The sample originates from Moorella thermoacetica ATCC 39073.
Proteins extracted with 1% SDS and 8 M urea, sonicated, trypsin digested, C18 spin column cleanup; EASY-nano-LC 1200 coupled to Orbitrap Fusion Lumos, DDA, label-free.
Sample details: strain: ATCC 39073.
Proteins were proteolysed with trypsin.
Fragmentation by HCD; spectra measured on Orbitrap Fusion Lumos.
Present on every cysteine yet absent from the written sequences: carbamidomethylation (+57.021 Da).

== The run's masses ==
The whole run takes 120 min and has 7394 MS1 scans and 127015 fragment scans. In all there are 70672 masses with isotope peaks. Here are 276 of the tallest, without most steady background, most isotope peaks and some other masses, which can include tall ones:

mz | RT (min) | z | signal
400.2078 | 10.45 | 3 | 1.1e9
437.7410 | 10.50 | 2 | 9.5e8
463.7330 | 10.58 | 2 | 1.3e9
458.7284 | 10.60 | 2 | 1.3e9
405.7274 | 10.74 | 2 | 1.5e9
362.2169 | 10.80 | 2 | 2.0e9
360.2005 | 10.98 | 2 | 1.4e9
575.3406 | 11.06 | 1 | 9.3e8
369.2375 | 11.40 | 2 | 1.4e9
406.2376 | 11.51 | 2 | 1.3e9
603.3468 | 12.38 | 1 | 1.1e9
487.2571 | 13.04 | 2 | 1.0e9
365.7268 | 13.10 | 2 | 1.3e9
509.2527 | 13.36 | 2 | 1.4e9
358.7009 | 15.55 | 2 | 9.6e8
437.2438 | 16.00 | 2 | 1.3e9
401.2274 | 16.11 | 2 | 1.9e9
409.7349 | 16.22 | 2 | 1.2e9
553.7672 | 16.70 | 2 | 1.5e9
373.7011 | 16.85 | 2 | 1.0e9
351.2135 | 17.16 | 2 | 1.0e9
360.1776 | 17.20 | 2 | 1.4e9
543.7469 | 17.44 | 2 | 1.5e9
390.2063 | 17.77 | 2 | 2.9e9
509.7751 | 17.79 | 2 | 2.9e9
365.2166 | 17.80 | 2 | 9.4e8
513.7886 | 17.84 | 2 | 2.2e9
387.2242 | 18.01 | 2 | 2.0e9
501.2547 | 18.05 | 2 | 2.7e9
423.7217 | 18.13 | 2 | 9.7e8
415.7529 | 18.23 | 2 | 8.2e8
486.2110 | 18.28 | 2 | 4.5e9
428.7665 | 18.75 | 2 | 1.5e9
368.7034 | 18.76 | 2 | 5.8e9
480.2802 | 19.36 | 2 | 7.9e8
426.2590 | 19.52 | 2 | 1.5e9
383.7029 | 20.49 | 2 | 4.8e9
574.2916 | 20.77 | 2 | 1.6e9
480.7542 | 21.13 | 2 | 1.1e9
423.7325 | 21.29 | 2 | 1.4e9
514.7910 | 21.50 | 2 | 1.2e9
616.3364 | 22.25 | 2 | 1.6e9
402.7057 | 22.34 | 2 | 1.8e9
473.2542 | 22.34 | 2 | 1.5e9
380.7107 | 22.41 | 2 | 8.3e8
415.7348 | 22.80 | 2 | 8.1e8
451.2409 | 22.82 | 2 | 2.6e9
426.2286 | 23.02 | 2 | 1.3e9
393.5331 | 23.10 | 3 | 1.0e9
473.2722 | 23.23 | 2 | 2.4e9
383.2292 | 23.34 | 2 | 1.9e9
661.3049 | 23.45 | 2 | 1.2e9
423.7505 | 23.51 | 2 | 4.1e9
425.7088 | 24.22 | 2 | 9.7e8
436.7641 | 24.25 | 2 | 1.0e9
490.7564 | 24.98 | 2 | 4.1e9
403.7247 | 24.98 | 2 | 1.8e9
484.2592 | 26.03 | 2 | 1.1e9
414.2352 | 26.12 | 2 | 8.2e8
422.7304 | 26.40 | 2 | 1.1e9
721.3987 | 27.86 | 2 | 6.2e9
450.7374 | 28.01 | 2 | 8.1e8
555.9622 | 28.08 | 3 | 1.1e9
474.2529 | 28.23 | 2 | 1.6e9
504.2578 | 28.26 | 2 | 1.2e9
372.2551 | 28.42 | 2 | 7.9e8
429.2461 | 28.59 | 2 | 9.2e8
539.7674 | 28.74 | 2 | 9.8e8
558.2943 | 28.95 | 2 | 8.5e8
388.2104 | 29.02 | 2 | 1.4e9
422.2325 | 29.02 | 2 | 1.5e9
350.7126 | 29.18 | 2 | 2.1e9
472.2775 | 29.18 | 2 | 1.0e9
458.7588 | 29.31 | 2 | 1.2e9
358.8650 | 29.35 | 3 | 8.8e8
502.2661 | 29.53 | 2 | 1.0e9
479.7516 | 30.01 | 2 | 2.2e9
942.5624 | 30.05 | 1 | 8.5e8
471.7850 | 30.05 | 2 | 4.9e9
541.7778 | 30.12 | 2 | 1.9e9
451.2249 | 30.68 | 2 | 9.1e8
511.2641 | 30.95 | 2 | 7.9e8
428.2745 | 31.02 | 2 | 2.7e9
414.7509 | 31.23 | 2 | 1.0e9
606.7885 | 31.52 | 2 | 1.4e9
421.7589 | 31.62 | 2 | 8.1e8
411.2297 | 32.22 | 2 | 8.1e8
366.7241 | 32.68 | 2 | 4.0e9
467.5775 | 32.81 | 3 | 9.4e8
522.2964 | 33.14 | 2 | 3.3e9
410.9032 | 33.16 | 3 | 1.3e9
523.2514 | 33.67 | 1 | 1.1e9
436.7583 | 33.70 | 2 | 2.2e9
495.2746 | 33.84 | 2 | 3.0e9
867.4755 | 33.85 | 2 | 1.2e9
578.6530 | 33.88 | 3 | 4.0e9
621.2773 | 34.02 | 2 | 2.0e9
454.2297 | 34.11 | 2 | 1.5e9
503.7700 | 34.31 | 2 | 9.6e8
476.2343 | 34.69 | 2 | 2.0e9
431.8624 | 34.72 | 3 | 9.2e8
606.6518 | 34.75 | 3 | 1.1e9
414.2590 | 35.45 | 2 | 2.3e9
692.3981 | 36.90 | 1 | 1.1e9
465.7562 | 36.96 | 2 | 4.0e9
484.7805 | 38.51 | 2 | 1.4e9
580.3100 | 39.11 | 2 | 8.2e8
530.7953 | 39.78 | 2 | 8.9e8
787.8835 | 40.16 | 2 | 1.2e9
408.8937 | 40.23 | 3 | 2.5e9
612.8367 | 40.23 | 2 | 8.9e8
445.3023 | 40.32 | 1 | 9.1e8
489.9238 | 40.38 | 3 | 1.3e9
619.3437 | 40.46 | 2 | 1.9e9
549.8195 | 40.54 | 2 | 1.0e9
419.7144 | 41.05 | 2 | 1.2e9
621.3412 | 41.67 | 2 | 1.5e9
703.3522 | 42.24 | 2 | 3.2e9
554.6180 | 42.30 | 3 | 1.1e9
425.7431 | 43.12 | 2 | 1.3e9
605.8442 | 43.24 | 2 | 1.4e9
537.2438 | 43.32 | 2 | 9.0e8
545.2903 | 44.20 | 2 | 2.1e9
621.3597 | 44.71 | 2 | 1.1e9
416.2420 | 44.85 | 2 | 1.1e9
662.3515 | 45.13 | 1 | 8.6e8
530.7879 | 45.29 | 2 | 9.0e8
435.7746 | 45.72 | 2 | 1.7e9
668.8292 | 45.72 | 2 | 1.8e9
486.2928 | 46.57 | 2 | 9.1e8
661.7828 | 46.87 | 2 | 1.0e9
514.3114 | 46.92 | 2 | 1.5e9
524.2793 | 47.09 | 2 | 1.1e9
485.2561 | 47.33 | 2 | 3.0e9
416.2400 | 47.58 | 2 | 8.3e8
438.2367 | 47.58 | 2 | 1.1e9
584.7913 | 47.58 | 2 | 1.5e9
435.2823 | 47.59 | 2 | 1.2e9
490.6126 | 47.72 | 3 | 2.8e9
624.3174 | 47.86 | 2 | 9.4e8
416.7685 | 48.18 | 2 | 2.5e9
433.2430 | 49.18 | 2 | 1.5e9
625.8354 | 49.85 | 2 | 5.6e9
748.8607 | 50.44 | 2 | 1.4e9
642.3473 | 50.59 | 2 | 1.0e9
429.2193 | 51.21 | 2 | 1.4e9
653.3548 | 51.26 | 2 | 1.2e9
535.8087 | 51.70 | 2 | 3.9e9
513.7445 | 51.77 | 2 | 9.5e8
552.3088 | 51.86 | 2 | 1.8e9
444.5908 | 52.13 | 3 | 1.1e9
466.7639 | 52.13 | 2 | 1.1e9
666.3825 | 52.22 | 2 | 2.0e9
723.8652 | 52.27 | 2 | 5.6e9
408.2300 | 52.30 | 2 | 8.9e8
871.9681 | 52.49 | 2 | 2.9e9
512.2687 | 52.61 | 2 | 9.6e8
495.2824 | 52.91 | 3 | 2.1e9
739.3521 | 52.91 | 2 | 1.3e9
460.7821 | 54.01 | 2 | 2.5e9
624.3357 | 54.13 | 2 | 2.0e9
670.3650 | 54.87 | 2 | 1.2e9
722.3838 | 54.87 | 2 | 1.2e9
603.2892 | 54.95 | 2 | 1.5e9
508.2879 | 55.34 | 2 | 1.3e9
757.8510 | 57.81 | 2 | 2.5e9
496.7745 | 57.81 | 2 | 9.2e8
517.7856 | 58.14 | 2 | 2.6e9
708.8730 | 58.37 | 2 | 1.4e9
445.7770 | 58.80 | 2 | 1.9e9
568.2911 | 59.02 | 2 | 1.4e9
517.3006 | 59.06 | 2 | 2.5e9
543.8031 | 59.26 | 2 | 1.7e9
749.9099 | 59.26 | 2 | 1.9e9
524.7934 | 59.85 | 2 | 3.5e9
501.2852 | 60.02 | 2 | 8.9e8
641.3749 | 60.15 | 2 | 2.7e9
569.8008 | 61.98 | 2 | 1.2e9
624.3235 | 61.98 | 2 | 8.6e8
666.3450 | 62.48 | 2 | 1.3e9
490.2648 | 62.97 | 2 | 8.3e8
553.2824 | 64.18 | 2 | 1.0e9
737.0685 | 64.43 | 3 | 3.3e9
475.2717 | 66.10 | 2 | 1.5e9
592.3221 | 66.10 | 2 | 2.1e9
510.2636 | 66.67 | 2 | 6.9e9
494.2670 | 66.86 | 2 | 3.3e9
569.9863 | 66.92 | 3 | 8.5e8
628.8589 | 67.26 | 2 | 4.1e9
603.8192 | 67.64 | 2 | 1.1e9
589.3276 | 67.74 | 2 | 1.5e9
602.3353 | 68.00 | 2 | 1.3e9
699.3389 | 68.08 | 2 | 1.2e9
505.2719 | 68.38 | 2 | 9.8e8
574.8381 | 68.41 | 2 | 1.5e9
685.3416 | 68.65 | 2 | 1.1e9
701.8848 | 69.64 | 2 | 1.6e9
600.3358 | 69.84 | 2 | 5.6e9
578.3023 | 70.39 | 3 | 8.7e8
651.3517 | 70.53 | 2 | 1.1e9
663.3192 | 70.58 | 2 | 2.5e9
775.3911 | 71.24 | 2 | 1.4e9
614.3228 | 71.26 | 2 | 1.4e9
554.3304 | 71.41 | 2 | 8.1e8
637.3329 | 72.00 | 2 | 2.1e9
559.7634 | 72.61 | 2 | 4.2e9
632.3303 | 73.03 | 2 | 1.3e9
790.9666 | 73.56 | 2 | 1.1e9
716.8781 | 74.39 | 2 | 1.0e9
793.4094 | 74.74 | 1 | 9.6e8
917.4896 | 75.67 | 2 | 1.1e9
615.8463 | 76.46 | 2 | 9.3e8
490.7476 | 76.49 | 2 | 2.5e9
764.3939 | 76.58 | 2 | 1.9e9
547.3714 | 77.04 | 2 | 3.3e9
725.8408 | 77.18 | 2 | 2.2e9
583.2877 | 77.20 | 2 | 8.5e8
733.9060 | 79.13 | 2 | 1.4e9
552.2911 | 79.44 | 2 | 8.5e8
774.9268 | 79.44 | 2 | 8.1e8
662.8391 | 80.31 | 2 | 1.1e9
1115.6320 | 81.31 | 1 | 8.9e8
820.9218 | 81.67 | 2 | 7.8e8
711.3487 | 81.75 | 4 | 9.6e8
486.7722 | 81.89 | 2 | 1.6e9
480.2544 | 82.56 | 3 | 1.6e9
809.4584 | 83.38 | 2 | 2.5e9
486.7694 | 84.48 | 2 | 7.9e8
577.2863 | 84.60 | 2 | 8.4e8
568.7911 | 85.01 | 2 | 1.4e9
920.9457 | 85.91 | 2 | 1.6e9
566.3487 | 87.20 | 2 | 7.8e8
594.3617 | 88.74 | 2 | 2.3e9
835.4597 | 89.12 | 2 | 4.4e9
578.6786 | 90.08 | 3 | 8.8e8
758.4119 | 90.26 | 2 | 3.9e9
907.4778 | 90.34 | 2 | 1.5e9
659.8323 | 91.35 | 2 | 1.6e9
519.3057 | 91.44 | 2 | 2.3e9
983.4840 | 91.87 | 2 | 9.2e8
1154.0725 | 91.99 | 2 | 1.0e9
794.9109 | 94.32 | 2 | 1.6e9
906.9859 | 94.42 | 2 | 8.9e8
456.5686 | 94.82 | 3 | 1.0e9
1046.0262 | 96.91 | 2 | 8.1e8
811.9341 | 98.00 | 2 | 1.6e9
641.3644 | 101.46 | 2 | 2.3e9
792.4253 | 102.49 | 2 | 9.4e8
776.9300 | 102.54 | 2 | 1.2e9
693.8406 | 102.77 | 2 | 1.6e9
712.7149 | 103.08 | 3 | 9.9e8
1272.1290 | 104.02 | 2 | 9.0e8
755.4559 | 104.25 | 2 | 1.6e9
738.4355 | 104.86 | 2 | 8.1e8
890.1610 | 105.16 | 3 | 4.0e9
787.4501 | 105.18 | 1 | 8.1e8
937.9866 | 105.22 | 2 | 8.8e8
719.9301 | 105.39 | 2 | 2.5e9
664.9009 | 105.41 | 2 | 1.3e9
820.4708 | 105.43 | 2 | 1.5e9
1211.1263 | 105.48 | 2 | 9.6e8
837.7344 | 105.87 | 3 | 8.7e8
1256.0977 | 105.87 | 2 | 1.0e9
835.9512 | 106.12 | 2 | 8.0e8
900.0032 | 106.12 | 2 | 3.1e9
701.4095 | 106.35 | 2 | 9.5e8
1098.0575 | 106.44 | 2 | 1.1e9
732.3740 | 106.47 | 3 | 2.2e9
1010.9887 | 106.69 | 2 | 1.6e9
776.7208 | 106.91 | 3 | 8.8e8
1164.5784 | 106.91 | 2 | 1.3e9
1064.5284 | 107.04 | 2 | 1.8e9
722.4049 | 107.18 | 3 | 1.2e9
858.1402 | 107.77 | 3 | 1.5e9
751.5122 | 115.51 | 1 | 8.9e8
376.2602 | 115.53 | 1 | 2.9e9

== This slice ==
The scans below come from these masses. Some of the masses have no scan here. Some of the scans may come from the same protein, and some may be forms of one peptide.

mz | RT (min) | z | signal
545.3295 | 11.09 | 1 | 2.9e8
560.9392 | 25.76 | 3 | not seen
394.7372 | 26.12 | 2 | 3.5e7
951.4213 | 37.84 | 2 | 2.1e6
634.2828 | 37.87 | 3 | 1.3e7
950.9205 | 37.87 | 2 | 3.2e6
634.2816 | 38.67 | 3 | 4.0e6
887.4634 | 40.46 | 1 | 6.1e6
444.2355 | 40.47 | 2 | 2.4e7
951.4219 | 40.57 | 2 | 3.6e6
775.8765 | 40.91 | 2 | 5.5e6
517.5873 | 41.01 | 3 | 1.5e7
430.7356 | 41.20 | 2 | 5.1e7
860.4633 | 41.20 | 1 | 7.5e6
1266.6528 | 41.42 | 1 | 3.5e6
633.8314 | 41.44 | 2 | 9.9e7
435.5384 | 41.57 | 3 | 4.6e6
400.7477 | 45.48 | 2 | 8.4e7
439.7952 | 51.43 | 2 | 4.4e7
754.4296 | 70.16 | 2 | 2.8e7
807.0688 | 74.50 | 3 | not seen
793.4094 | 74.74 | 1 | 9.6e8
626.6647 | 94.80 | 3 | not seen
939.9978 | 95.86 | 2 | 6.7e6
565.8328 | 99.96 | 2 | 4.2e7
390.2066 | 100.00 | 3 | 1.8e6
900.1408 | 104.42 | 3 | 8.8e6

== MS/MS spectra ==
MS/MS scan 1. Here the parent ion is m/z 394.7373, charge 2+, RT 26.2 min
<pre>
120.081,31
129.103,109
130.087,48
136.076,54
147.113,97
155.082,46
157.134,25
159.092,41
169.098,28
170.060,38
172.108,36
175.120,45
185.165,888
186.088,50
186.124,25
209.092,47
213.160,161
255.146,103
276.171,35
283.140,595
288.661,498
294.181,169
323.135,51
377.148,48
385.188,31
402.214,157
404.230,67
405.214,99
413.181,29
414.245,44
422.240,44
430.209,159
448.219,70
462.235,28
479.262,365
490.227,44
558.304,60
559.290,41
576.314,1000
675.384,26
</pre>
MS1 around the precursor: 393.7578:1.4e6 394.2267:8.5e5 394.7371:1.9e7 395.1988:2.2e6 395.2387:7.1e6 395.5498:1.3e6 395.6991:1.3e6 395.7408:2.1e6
Peak annotations: y(1) +K = 147.113, y(2) +F = 294.181, y(3) +Q = 422.240, y(4) +G = 479.262, y(5) +P = 576.314, y(5)++ = 288.661, y(6) +V = 675.384, b(2) +IV = 213.160, y(1)-H2O = 129.103, y(1)-NH3 = 130.087, y(2)-H2O = 276.171, y(3)-H2O = 404.230, y(3)-NH3 = 405.214, y(4)-NH3 = 462.235, y(5)-NH3 = 559.290, a(2) = 185.165, PG internal = 155.082, GQ internal = 186.088, PGQ internal = 283.140, PGQF internal = 430.209, immonium F = 120.081
Sequence: IVPGQFK
Confidence in the match: secure, 99%
Alternatives: none in contention

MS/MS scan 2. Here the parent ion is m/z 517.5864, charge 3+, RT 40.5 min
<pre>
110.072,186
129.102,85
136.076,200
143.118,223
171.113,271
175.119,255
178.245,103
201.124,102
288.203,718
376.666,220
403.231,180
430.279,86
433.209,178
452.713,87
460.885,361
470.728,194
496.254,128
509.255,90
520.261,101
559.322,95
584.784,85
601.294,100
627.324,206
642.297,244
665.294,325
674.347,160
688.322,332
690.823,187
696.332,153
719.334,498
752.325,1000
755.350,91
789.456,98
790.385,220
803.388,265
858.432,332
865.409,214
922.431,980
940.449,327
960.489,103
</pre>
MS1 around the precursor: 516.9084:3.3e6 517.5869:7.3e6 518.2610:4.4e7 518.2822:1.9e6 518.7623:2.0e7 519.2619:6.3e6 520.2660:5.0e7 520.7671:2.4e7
Peak annotations: y(1) +R = 175.119, y(2) +L = 288.203, y(4) +AA = 430.279, y(5) +E = 559.322, y(6) +D = 674.347, y(7) +E = 803.388, y(8) +H = 940.449, y(8)++ = 470.728, y(9)++ +V = 520.261, y(10)++ +E = 584.784, y(11)++ +D = 642.297, y(12)++ +P = 690.823, y(12)+++ = 460.885, y(13)++ +G = 719.334, b(2) +LG = 171.113, y(8)-H2O = 922.431, a(2) = 143.118, immonium H = 110.072
Sequence: LGPDEVHEDEAALR
Confidence in the match: secure, 99%
Alternatives: none in contention

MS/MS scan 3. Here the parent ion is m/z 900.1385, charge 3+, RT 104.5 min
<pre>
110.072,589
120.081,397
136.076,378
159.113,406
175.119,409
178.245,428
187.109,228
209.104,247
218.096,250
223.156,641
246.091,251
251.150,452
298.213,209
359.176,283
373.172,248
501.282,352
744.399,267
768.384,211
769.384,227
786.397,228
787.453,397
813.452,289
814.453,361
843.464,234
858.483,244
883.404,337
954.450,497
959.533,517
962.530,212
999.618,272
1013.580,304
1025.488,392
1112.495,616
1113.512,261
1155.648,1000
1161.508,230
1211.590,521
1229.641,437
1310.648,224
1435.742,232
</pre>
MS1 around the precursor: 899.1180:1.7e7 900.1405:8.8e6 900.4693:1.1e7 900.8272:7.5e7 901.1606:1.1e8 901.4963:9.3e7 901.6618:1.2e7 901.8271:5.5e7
Peak annotations: y(1) +R = 175.119, y(8) = 787.453, y(9) +A = 858.483, y(10) +T = 959.533, y(12) +PV = 1155.648, b(2) +SV = 187.109, b(4) +AD = 373.172, a(2) = 159.113, immonium H = 110.072, immonium Y = 136.076
Sequence: SVADIMLATLHNNYPVTAGQVVAGTR
Confidence in the match: probable, 90%
Alternatives: none in contention

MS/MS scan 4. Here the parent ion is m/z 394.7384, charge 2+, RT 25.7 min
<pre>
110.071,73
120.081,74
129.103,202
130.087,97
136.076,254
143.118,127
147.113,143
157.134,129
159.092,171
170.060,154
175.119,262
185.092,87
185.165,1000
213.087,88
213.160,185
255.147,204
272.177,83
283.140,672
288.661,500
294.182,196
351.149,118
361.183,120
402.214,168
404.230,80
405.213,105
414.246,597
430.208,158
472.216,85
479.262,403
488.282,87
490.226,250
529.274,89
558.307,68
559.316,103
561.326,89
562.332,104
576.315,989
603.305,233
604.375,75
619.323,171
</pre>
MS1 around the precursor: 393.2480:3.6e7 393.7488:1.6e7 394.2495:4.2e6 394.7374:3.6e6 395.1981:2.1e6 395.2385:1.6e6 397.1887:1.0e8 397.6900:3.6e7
Same precursor as scan 1 and at about the same time. Shared peaks include scan 1's b(2), y(1), y(2), y(4), y(5) and y(5)++.
Peak annotations: y(1) +K = 147.113, y(2) +F = 294.182, y(4) +GQ = 479.262, y(5) +P = 576.315, y(5)++ = 288.661, b(2) +IV = 213.160, y(1)-H2O = 129.103, y(1)-NH3 = 130.087, y(3)-H2O = 404.230, y(3)-NH3 = 405.213, a(2) = 185.165, PGQ internal = 283.140, PGQF internal = 430.208, immonium F = 120.081
Sequence: IVPGQFK
Confidence in the match: probable, 95%
Alternatives: none in contention

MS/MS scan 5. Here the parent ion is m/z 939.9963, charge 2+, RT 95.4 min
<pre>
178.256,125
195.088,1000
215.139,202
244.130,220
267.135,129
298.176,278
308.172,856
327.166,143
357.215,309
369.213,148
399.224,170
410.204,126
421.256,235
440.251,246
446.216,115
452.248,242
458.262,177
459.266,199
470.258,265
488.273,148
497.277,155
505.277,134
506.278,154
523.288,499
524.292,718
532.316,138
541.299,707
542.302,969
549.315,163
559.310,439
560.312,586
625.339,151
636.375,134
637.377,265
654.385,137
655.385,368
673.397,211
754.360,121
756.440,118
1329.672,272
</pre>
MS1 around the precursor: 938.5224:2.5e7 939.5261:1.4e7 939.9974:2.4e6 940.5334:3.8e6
Peak annotations: y(12) = 1329.672, b(2) +GH = 195.088, b(3) +I = 308.172, b(4) +I = 421.256, b(5) +Q = 549.315
Sequence: GHIIQPEDVAELLQMGK as its M+1 isotope
Confidence in the match: outside chance, 35%
Alternatives: GHIIQPEDVAELIQMGK as its M+1 isotope (outside chance, 10%)
Leucine and isoleucine cannot be told apart here.

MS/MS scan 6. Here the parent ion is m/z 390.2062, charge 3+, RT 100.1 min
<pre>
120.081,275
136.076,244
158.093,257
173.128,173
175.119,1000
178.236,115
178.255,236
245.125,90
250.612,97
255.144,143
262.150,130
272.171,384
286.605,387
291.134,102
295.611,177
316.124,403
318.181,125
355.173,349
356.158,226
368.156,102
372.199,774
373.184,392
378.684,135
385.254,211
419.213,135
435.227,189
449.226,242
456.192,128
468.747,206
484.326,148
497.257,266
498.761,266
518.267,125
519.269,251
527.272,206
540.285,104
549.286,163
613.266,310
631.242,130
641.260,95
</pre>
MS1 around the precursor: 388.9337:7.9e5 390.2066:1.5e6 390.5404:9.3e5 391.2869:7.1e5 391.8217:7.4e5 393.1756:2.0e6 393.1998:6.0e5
Peak annotations: y(1) +R = 175.119, y(2) +P = 272.171, y(3) +L = 385.254, y(4) +V = 484.326, y(7)++ +FD[Cation:Ca]L = 449.226, y(8)++ +V = 498.761, y(9)++ +T = 549.286, y(1)-NH3 = 158.093, y(2)-NH3 = 255.144, y(9)-H2O++ = 540.285, immonium F = 120.081
Sequence: ATVFDLVLPR with a calcium ion in place of two protons (+37.947 Da); the site is not settled
Confidence in the match: probable, 90%
Alternatives: none in contention

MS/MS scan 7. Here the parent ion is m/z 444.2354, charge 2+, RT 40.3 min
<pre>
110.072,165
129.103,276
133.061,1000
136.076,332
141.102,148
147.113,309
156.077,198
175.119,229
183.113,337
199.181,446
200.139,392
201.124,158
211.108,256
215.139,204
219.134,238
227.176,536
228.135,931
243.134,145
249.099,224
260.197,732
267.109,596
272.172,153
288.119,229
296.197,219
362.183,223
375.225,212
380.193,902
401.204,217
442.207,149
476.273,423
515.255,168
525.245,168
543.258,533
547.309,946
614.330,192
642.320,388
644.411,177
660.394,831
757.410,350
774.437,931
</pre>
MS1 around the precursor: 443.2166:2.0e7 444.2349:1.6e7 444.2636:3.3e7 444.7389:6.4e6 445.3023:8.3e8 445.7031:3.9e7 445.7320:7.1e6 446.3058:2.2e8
Peak annotations: y(1) +N = 133.061, b(2) +EH = 267.109, b(3) +I = 380.193, b(4) +Y = 543.258, b(5) +V = 642.320, y(2)-H2O = 228.135, b(2)-H2O = 249.099, b(3)-H2O = 362.183, b(4)-H2O = 525.245, a(5) = 614.330, immonium H = 110.072, immonium Y = 136.076
Sequence: EHIYVLN
Confidence in the match: secure, 98%
Alternatives: none in contention

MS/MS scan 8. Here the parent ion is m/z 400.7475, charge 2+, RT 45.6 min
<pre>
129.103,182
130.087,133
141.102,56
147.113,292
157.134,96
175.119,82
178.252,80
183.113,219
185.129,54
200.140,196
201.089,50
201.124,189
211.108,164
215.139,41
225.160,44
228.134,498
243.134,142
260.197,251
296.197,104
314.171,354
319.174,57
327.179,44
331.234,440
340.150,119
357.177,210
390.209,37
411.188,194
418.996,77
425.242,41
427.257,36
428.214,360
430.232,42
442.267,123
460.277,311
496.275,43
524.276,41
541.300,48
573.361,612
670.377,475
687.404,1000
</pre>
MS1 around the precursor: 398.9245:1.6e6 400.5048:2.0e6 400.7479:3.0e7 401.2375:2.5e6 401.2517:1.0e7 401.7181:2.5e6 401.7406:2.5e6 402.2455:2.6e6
Peak annotations: y(1) +K = 147.113, y(2) +L = 260.197, y(3) +A = 331.234, y(4) +E = 460.277, y(5) +L = 573.361, y(6) +N = 687.404, b(2) +IN = 228.134, b(5) +LEA = 541.300, y(1)-H2O = 129.103, y(1)-NH3 = 130.087, y(4)-H2O = 442.267, y(6)-NH3 = 670.377, b(2)-NH3 = 211.108, b(5)-NH3 = 524.276, a(2) = 200.140, AL-CO internal = 157.134, AL internal = 185.129, EA internal = 201.089, LE-CO internal = 215.139, LE internal = 243.134, LEA internal = 314.171, NLE internal = 357.177, LEAL internal = 427.257, NLEA internal = 428.214
Sequence: INLEALK
Confidence in the match: secure, 99%
Alternatives: none in contention

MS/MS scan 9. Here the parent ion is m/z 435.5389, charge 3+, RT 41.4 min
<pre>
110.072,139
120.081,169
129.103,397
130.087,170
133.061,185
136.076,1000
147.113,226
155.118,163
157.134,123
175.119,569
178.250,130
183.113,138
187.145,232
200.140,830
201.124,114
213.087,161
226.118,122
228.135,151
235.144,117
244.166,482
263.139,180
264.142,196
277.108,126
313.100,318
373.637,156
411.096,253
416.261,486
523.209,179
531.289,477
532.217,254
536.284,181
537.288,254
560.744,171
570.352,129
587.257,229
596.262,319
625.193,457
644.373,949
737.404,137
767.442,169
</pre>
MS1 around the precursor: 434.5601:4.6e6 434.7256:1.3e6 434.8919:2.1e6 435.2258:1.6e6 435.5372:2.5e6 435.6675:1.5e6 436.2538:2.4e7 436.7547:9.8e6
Peak annotations: y(1) +K = 147.113, y(10)++ = 560.744, y(11)++ +A = 596.262, y(1)-H2O = 129.103, y(1)-NH3 = 130.087, y(11)-H2O++ = 587.257, a(2) = 157.134, a(3) = 244.166, immonium Y = 136.076
Sequence: IASYGSEVALEK plus a calcium ion in place of two protons (+37.947 Da), site not determined
Confidence in the match: uncertain, 40%
Alternatives: none in contention

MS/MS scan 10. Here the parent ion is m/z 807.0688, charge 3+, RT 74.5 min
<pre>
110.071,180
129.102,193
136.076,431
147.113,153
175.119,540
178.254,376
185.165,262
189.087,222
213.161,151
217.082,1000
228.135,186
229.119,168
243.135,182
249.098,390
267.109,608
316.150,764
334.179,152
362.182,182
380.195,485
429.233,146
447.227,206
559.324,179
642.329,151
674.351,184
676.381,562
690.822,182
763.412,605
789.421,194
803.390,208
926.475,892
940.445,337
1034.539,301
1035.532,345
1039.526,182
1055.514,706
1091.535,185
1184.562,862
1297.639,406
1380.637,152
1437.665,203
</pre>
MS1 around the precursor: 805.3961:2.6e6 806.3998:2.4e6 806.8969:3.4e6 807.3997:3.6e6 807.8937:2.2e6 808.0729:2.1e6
Against scan 2, this peptide measures about 868.45 Da heavier. Recurring here: that scan's y(1), y(5), y(6), y(7), y(8) and y(12)++.
Peak annotations: y(1) +R = 175.119, y(5) = 559.324, y(6) +D = 674.351, y(7) +E = 803.390, y(8) +H = 940.445, y(9) +V = 1039.526, y(12) +PDE = 1380.637, y(12)++ = 690.822, y(13) +G = 1437.665, b(2) +EH = 267.109, b(3) +I = 380.195, b(5) +YV = 642.329, b(2)-H2O = 249.098, b(3)-H2O = 362.182, immonium H = 110.071, immonium Y = 136.076
Sequence: EHIYVLNLGPDEVHEDEAALR
Confidence in the match: secure, 99%
Alternatives: none in contention

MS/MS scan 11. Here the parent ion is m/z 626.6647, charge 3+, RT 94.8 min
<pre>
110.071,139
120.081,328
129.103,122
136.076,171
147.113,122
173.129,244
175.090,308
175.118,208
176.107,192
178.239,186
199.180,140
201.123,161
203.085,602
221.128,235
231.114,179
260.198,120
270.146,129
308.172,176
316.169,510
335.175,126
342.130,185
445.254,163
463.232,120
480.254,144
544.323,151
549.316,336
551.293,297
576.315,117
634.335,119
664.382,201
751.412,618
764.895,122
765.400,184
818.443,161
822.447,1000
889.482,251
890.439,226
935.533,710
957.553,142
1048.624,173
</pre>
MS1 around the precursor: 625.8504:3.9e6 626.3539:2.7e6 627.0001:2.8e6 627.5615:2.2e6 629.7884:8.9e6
Peak annotations: y(1) +K = 147.113, y(3) +MG = 335.175, y(4) +Q = 463.232, y(5) +L = 576.315, y(7) +EL = 818.443, y(8) +A = 889.482, b(3) +GHI = 308.172, b(5) +IQ = 549.316, b(8) +PED = 890.439, y(1)-H2O = 129.103, immonium H = 110.071
Sequence: GHIIQPEDVAELLQMGK
Confidence in the match: favoured, 65%
Alternatives: GHIIQPEDVAELIQMGK (outside chance, 35%)
Leucine and isoleucine cannot be told apart here.
Looks chimeric with: MAILASIAFGTR, 2+, precursor 625.85. Ions: y(1) = 175.118, b(2) = 203.085, b(3) = 316.169, y(4) = 480.254, y(5) = 551.293, y(6) = 664.382, y(7) = 751.412, y(8) = 822.447, y(9) = 935.533

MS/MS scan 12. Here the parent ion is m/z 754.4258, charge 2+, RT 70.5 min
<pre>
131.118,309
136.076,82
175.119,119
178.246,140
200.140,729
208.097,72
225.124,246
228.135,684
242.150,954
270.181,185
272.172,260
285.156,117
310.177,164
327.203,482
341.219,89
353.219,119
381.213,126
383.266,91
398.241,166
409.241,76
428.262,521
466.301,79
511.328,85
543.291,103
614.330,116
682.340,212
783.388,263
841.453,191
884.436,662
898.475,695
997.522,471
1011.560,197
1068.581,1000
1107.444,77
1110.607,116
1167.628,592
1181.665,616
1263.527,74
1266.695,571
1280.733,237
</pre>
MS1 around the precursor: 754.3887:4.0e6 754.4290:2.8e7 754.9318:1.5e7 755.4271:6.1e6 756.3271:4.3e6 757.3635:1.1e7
Peak annotations: y(2) +YK = 310.177, y(3) +V = 409.241, y(6) +GSE = 682.340, y(7) +T = 783.388, y(8) +T = 884.436, y(9) +I = 997.522, y(10) +L = 1110.607, y(11) +G = 1167.628, y(12) +V = 1266.695, b(2) +LQ = 242.150, b(3) +V = 341.219, b(4) +G = 398.241, b(5) +L = 511.328, b(2)-NH3 = 225.124, b(4)-NH3 = 381.213, QV-CO internal = 200.140, QV internal = 228.135, VGL internal = 270.181, QVG internal = 285.156, VGLI internal = 383.266, immonium Y = 136.076
Sequence: LQVGLITTGSEVYK
Confidence in the match: secure, 99%
Alternatives: none in contention

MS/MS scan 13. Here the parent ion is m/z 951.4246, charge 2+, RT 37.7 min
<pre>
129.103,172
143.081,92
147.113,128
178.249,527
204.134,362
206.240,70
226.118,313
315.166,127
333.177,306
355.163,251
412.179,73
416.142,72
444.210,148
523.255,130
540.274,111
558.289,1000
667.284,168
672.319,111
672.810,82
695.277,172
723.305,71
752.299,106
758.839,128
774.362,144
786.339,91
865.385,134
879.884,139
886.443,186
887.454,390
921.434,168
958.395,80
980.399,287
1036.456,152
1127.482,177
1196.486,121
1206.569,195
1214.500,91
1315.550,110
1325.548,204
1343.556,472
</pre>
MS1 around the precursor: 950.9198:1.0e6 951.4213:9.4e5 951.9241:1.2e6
Peak annotations: y(1) +K = 147.113, y(2) +G = 204.134, y(3) +E = 333.177, y(5) +PQ = 558.289, y(7) +SE = 774.362, y(8) +F = 921.434, y(9) +D = 1036.456, y(11) +GL = 1206.569, y(12)++ +H = 672.319, y(17)++ = 879.884, b(2) +AA = 143.081, b(8) = 695.277, b(9) +G = 752.299, b(10) +L = 865.385, b(11) +D = 980.399, b(12) +F = 1127.482, b(13) +S = 1214.500, b(14) +E = 1343.556, y(1)-H2O = 129.103, y(3)-H2O = 315.166, y(4)-NH3 = 444.210, y(5)-H2O = 540.274, b(13)-H2O = 1196.486, b(14)-H2O = 1325.548, a(8) = 667.284, a(14) = 1315.550, PQ internal = 226.118, EPQ internal = 355.163
Sequence: AAAGDGDHGLDFSEPQEGK as its M+1 isotope
Confidence in the match: secure, 99%
Alternatives: none in contention

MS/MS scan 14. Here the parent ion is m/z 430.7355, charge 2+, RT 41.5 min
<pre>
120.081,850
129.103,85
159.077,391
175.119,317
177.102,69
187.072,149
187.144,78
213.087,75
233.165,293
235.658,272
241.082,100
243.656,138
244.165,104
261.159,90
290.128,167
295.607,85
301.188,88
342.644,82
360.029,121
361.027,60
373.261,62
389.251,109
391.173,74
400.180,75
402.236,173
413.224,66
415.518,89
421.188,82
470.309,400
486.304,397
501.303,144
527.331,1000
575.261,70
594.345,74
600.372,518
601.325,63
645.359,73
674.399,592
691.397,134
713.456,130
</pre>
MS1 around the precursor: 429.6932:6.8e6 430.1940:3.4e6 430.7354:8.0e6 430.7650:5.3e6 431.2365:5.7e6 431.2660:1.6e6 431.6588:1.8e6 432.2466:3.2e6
Peak annotations: y(1) +R = 175.119, y(3) +VV = 373.261, y(4) +P = 470.309, y(4)++ = 235.658, y(5) +G = 527.331, y(6) +F = 674.399, b(2) +DA = 187.072, a(2) = 159.077, immonium F = 120.081
Sequence: DAFGPVVR
Confidence in the match: secure, 99%
Alternatives: none in contention

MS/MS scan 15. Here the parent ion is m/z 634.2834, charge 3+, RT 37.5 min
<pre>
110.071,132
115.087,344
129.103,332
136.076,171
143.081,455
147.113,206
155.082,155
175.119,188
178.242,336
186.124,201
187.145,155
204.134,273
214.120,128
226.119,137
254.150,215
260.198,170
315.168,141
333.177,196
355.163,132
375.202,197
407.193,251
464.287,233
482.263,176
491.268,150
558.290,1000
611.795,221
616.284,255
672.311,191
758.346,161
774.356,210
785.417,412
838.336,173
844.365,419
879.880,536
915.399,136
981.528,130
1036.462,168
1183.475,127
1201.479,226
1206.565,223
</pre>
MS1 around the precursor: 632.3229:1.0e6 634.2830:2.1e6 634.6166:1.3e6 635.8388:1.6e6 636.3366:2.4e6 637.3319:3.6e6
Peak annotations: y(1) +K = 147.113, y(2) +G = 204.134, y(3) +E = 333.177, y(5) +PQ = 558.290, y(7) +SE = 774.356, y(9) +DF = 1036.462, y(11) +GL = 1206.565, y(12)++ +H = 672.311, y(14)++ +GD = 758.346, y(16)++ +GD = 844.365, y(17)++ +A = 879.880, y(18)++ +A = 915.399, b(2) +AA = 143.081, b(3) +A = 214.120, y(1)-H2O = 129.103, y(3)-H2O = 315.168, a(2) = 115.087, a(3) = 186.124, PQ internal = 226.119, EPQ internal = 355.163, immonium H = 110.071
Sequence: AAAGDGDHGLDFSEPQEGK
Confidence in the match: secure, 99%
Alternatives: none in contention

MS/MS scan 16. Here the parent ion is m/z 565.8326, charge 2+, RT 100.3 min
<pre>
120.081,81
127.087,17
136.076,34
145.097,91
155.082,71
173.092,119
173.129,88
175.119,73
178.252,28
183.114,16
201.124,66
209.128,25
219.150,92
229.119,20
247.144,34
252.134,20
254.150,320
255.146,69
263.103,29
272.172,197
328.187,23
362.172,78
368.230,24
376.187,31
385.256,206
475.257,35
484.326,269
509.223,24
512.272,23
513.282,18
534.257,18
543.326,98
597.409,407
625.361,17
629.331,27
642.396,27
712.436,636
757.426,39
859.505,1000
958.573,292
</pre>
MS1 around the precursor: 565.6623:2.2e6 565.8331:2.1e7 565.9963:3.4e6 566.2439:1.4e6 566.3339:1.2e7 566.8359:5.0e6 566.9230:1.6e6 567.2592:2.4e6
Relative to scan 6, this peptide measures about 37.95 Da lighter. The peaks in common include scan 6's y(1), y(2), y(3) and y(4).
Peak annotations: y(1) +R = 175.119, y(2) +P = 272.172, y(3) +L = 385.256, y(4) +V = 484.326, y(5) +L = 597.409, y(6) +D = 712.436, y(8) +VF = 958.573, b(2) +AT = 173.092, b(5) +VFD = 534.257, y(2)-NH3 = 255.146, y(3)-NH3 = 368.230, b(2)-H2O = 155.082, b(3)-H2O = 254.150, b(6)-H2O = 629.331, a(2) = 145.097, TV-CO internal = 173.129, TV-H2O internal = 183.114, TV internal = 201.124, VF-CO internal = 219.150, DL internal = 229.119, VF internal = 247.144, FD internal = 263.103, DLV internal = 328.187, VFD internal = 362.172, FDL internal = 376.187, VFDL internal = 475.257, immonium F = 120.081
Sequence: ATVFDLVLPR
Confidence in the match: secure, 99%
Alternatives: none in contention

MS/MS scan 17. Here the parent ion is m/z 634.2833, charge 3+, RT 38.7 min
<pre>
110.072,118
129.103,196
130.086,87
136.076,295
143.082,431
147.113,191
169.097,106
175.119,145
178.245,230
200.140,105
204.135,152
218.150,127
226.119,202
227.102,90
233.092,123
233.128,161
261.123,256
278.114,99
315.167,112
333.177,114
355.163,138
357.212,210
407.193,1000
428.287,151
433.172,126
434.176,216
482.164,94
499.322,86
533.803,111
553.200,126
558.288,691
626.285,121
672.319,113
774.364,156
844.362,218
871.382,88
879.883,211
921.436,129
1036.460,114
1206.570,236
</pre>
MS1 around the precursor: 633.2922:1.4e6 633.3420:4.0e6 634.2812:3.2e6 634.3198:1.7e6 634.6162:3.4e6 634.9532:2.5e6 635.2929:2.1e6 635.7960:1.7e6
Same precursor as scan 15. Shared peaks include scan 15's y(3), y(5), y(7), y(9), y(11), y(12)++, y(16)++ and y(17)++.
Peak annotations: y(1) +K = 147.113, y(2) +G = 204.135, y(3) +E = 333.177, y(5) +PQ = 558.288, y(7) +SE = 774.364, y(8) +F = 921.436, y(9) +D = 1036.460, y(11) +GL = 1206.570, y(12)++ +H = 672.319, y(16)++ = 844.362, y(17)++ +A = 879.883, b(2) +AA = 143.082, y(1)-H2O = 129.103, y(1)-NH3 = 130.086, y(3)-H2O = 315.167, PQ internal = 226.119, EP internal = 227.102, EPQ internal = 355.163, immonium H = 110.072
Sequence: AAAGDGDHGLDFSEPQEGK
Confidence in the match: secure, 99%
Alternatives: none in contention

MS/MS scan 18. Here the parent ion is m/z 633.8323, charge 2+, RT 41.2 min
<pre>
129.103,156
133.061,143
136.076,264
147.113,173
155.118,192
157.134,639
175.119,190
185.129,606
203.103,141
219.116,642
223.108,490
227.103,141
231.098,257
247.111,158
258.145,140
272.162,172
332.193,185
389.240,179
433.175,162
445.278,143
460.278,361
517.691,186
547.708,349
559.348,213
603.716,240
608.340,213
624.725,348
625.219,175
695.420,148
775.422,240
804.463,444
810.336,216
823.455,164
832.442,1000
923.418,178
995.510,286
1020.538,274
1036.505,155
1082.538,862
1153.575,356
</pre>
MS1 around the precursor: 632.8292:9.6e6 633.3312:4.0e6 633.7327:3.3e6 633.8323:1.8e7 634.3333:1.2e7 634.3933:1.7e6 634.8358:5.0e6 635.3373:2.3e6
Peak annotations: y(1) +K = 147.113, y(3) +LE = 389.240, y(4) +A = 460.278, y(5) +V = 559.348, y(7) +SE = 775.422, y(8) +G = 832.442, y(9) +Y = 995.510, y(10) +S = 1082.538, y(11) +A = 1153.575, b(2) +IA = 185.129, b(3) +S = 272.162, y(1)-H2O = 129.103, y(2)-H2O = 258.145, a(2) = 157.134, immonium Y = 136.076
Sequence: IASYGSEVALEK
Confidence in the match: secure, 99%
Alternatives: none in contention

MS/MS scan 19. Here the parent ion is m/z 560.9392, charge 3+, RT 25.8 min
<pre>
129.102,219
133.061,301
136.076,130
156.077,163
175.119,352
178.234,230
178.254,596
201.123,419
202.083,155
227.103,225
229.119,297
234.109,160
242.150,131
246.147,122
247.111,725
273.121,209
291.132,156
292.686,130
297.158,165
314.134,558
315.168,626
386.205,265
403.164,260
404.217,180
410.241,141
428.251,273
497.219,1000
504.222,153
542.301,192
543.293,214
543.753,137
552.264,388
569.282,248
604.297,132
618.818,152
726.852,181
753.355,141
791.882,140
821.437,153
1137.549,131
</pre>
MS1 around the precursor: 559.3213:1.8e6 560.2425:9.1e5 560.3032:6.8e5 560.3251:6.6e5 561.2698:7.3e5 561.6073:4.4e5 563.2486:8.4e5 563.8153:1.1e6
Peak annotations: y(7) = 821.437, y(10) +GCV = 1137.549, y(10)++ = 569.282, y(11)++ +V = 618.818, y(13)++ +ES = 726.852, b(2) +VE = 229.119, y(1)-H2O = 129.102, a(2) = 201.123
Sequence: VEESVGCVLAHDHTK
Confidence in the match: probable, 90%
Alternatives: none in contention

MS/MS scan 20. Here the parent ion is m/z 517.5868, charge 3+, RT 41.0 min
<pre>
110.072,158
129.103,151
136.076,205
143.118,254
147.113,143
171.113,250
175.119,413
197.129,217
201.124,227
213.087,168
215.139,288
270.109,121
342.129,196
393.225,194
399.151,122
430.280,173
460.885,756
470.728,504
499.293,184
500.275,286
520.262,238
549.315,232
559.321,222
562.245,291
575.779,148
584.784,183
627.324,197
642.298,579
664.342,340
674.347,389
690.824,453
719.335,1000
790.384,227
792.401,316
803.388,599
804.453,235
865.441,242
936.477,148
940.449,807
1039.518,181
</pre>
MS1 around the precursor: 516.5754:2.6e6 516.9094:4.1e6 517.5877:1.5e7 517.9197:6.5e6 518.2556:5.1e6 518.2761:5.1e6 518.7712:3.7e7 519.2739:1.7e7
The same precursor as scan 2 and at about the same time. Shared peaks include scan 2's y(8), y(8)++, y(9)++, y(10)++, y(11)++, y(12)++, y(12)+++ and y(13)++.
Peak annotations: y(1) +R = 175.119, y(4) +AAL = 430.280, y(5) +E = 559.321, y(6) +D = 674.347, y(7) +E = 803.388, y(8) +H = 940.449, y(8)++ = 470.728, y(9) +V = 1039.518, y(9)++ = 520.262, y(10)++ +E = 584.784, y(11)++ +D = 642.298, y(12)++ +P = 690.824, y(12)+++ = 460.885, y(13)++ +G = 719.335, b(2) +LG = 171.113, y(10)-H2O++ = 575.779, a(2) = 143.118, PD internal = 213.087, GPD internal = 270.109, PDE internal = 342.129, GPDE internal = 399.151, immonium H = 110.072
Sequence: LGPDEVHEDEAALR
Confidence in the match: secure, 99%
Alternatives: none in contention

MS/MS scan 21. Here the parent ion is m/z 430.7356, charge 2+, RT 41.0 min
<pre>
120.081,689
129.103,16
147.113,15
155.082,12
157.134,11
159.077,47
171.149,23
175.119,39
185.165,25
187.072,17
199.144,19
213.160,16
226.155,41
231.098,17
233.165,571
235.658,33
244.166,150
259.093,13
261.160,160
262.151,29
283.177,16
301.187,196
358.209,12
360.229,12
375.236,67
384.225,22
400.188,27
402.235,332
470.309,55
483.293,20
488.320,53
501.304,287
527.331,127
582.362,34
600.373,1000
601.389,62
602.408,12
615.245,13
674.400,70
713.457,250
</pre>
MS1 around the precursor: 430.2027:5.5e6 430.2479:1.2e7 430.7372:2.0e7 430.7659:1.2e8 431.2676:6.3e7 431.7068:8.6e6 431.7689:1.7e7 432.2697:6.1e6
The same precursor as scan 14 and at about the same time. The peaks in common include that scan's b(2), y(1), y(4), y(4)++, y(5) and y(6).
Peak annotations: y(1) +R = 175.119, y(4) +PVV = 470.309, y(4)++ = 235.658, y(5) +G = 527.331, y(6) +F = 674.400, b(2) +DA = 187.072, a(2) = 159.077, immonium F = 120.081
Sequence: DAFGPVVR
Confidence in the match: secure, 99%
Alternatives: none in contention

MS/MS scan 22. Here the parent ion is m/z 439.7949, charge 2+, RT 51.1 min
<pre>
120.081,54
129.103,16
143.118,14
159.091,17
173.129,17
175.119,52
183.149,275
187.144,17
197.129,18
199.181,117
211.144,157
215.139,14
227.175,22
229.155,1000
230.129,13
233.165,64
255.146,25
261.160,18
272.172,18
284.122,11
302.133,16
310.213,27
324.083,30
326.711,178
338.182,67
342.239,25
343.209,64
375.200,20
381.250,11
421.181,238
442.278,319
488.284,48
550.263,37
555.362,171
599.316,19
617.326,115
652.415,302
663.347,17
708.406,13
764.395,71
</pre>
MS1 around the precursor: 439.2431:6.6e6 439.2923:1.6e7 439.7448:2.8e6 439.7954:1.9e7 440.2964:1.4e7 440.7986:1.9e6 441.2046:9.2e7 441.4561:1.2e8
Peak annotations: y(1) +R = 175.119, y(2) +P = 272.172, y(3) +A = 343.209, y(4) +V = 442.278, y(5) +L = 555.362, y(6) +P = 652.415, y(6)++ = 326.711, b(2) +LI = 227.175, y(2)-NH3 = 255.146, a(2) = 199.181, PLV internal = 310.213, PLVA internal = 381.250
Sequence: LIPLVAPR
Confidence in the match: secure, 99%
Alternatives: none in contention

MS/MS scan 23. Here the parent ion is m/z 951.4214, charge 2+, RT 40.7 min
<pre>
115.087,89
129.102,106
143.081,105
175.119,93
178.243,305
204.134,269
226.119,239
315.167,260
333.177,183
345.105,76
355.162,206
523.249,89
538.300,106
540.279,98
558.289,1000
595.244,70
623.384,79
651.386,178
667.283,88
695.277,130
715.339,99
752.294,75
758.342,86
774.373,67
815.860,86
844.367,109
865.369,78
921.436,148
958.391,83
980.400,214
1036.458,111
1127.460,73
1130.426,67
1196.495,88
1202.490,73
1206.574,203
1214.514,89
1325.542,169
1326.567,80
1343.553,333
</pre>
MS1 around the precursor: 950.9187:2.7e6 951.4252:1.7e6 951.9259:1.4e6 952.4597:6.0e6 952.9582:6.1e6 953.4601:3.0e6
Peak annotations: y(2) +GK = 204.134, y(3) +E = 333.177, y(5) +PQ = 558.289, y(7) +SE = 774.373, y(8) +F = 921.436, y(9) +D = 1036.458, y(11) +GL = 1206.574, y(14)++ +GDH = 758.342, y(15)++ +D = 815.860, y(16)++ +G = 844.367, b(2) +AA = 143.081, b(8) = 695.277, b(9) +G = 752.294, b(10) +L = 865.369, b(11) +D = 980.400, b(12) +F = 1127.460, b(13) +S = 1214.514, b(14) +E = 1343.553, y(1)-H2O = 129.102, y(3)-H2O = 315.167, y(5)-H2O = 540.279, b(13)-H2O = 1196.495, b(14)-H2O = 1325.542, a(2) = 115.087, a(8) = 667.283, PQ internal = 226.119, GDGD internal = 345.105, EPQ internal = 355.162
Sequence: AAAGDGDHGLDFSEPQEGK as its M+1 isotope
Confidence in the match: secure, 99%
Alternatives: none in contention

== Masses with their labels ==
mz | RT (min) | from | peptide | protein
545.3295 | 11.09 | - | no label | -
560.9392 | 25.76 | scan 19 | VEESVGCVLAHDHTK | Molybdopterin molybdenumtransferase (Q2RJZ0)
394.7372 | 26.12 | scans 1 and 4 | IVPGQFK | Molybdopterin molybdenumtransferase (Q2RJZ0)
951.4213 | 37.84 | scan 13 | AAAGDGDHGLDFSEPQEGK as its M+1 isotope | Molybdopterin molybdenumtransferase (Q2RJZ0)
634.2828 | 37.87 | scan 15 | AAAGDGDHGLDFSEPQEGK | Molybdopterin molybdenumtransferase (Q2RJZ0)
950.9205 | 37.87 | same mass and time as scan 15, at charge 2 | AAAGDGDHGLDFSEPQEGK | Molybdopterin molybdenumtransferase (Q2RJZ0)
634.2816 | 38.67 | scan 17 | AAAGDGDHGLDFSEPQEGK | Molybdopterin molybdenumtransferase (Q2RJZ0)
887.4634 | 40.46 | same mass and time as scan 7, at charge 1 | EHIYVLN | Molybdopterin molybdenumtransferase (Q2RJZ0)
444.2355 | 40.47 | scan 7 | EHIYVLN | Molybdopterin molybdenumtransferase (Q2RJZ0)
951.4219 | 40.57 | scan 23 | AAAGDGDHGLDFSEPQEGK as its M+1 isotope | Molybdopterin molybdenumtransferase (Q2RJZ0)
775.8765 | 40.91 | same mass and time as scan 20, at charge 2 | LGPDEVHEDEAALR | Molybdopterin molybdenumtransferase (Q2RJZ0)
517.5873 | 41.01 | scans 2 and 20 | LGPDEVHEDEAALR | Molybdopterin molybdenumtransferase (Q2RJZ0)
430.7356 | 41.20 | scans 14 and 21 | DAFGPVVR | Molybdopterin molybdenumtransferase (Q2RJZ0)
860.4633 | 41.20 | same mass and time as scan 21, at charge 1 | DAFGPVVR | Molybdopterin molybdenumtransferase (Q2RJZ0)
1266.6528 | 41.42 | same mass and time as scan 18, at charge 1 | IASYGSEVALEK | Molybdopterin molybdenumtransferase (Q2RJZ0)
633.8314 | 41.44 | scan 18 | IASYGSEVALEK | Molybdopterin molybdenumtransferase (Q2RJZ0)
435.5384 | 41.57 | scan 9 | IASYGSEVALEK + a calcium ion in place of two protons (+37.947 Da) (site open) (only a guess) | Molybdopterin molybdenumtransferase (Q2RJZ0), if the peptide is right
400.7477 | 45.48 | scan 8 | INLEALK | Molybdopterin molybdenumtransferase (Q2RJZ0)
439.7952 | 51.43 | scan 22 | LIPLVAPR | Molybdopterin molybdenumtransferase (Q2RJZ0)
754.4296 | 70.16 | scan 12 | LQVGLITTGSEVYK | Molybdopterin molybdenumtransferase (Q2RJZ0)
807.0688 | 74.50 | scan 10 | EHIYVLNLGPDEVHEDEAALR | Molybdopterin molybdenumtransferase (Q2RJZ0)
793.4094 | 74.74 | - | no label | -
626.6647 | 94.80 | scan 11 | GHIIQPEDVAELLQMGK (I or L uncertain) | Molybdopterin molybdenumtransferase (Q2RJZ0)
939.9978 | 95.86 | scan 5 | GHIIQPEDVAELLQMGK as its M+1 isotope (only a guess) | Molybdopterin molybdenumtransferase (Q2RJZ0), if the peptide is right
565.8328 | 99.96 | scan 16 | ATVFDLVLPR | Molybdopterin molybdenumtransferase (Q2RJZ0)
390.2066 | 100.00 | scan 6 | ATVFDLVLPR + a calcium ion in place of two protons (+37.947 Da) (site open) | Molybdopterin molybdenumtransferase (Q2RJZ0)
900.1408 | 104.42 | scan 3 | SVADIMLATLHNNYPVTAGQVVAGTR | Molybdopterin molybdenumtransferase (Q2RJZ0)

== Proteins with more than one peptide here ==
- Scans 1, 2, 3, 4, 6, 7, 8, 10, 11, 12, 13, 14, 15, 16, 17, 18, 19, 20, 21, 22 and 23: 14 peptides of Molybdopterin molybdenumtransferase (Moth_0932, Q2RJZ0). These scans cover residues 7-28, 35-72, 76-94, 107-113, 117-150, 175-188, 193-200, 203-214 and 298-307 of its 344 residues. Scans 5 and 9 may belong here too.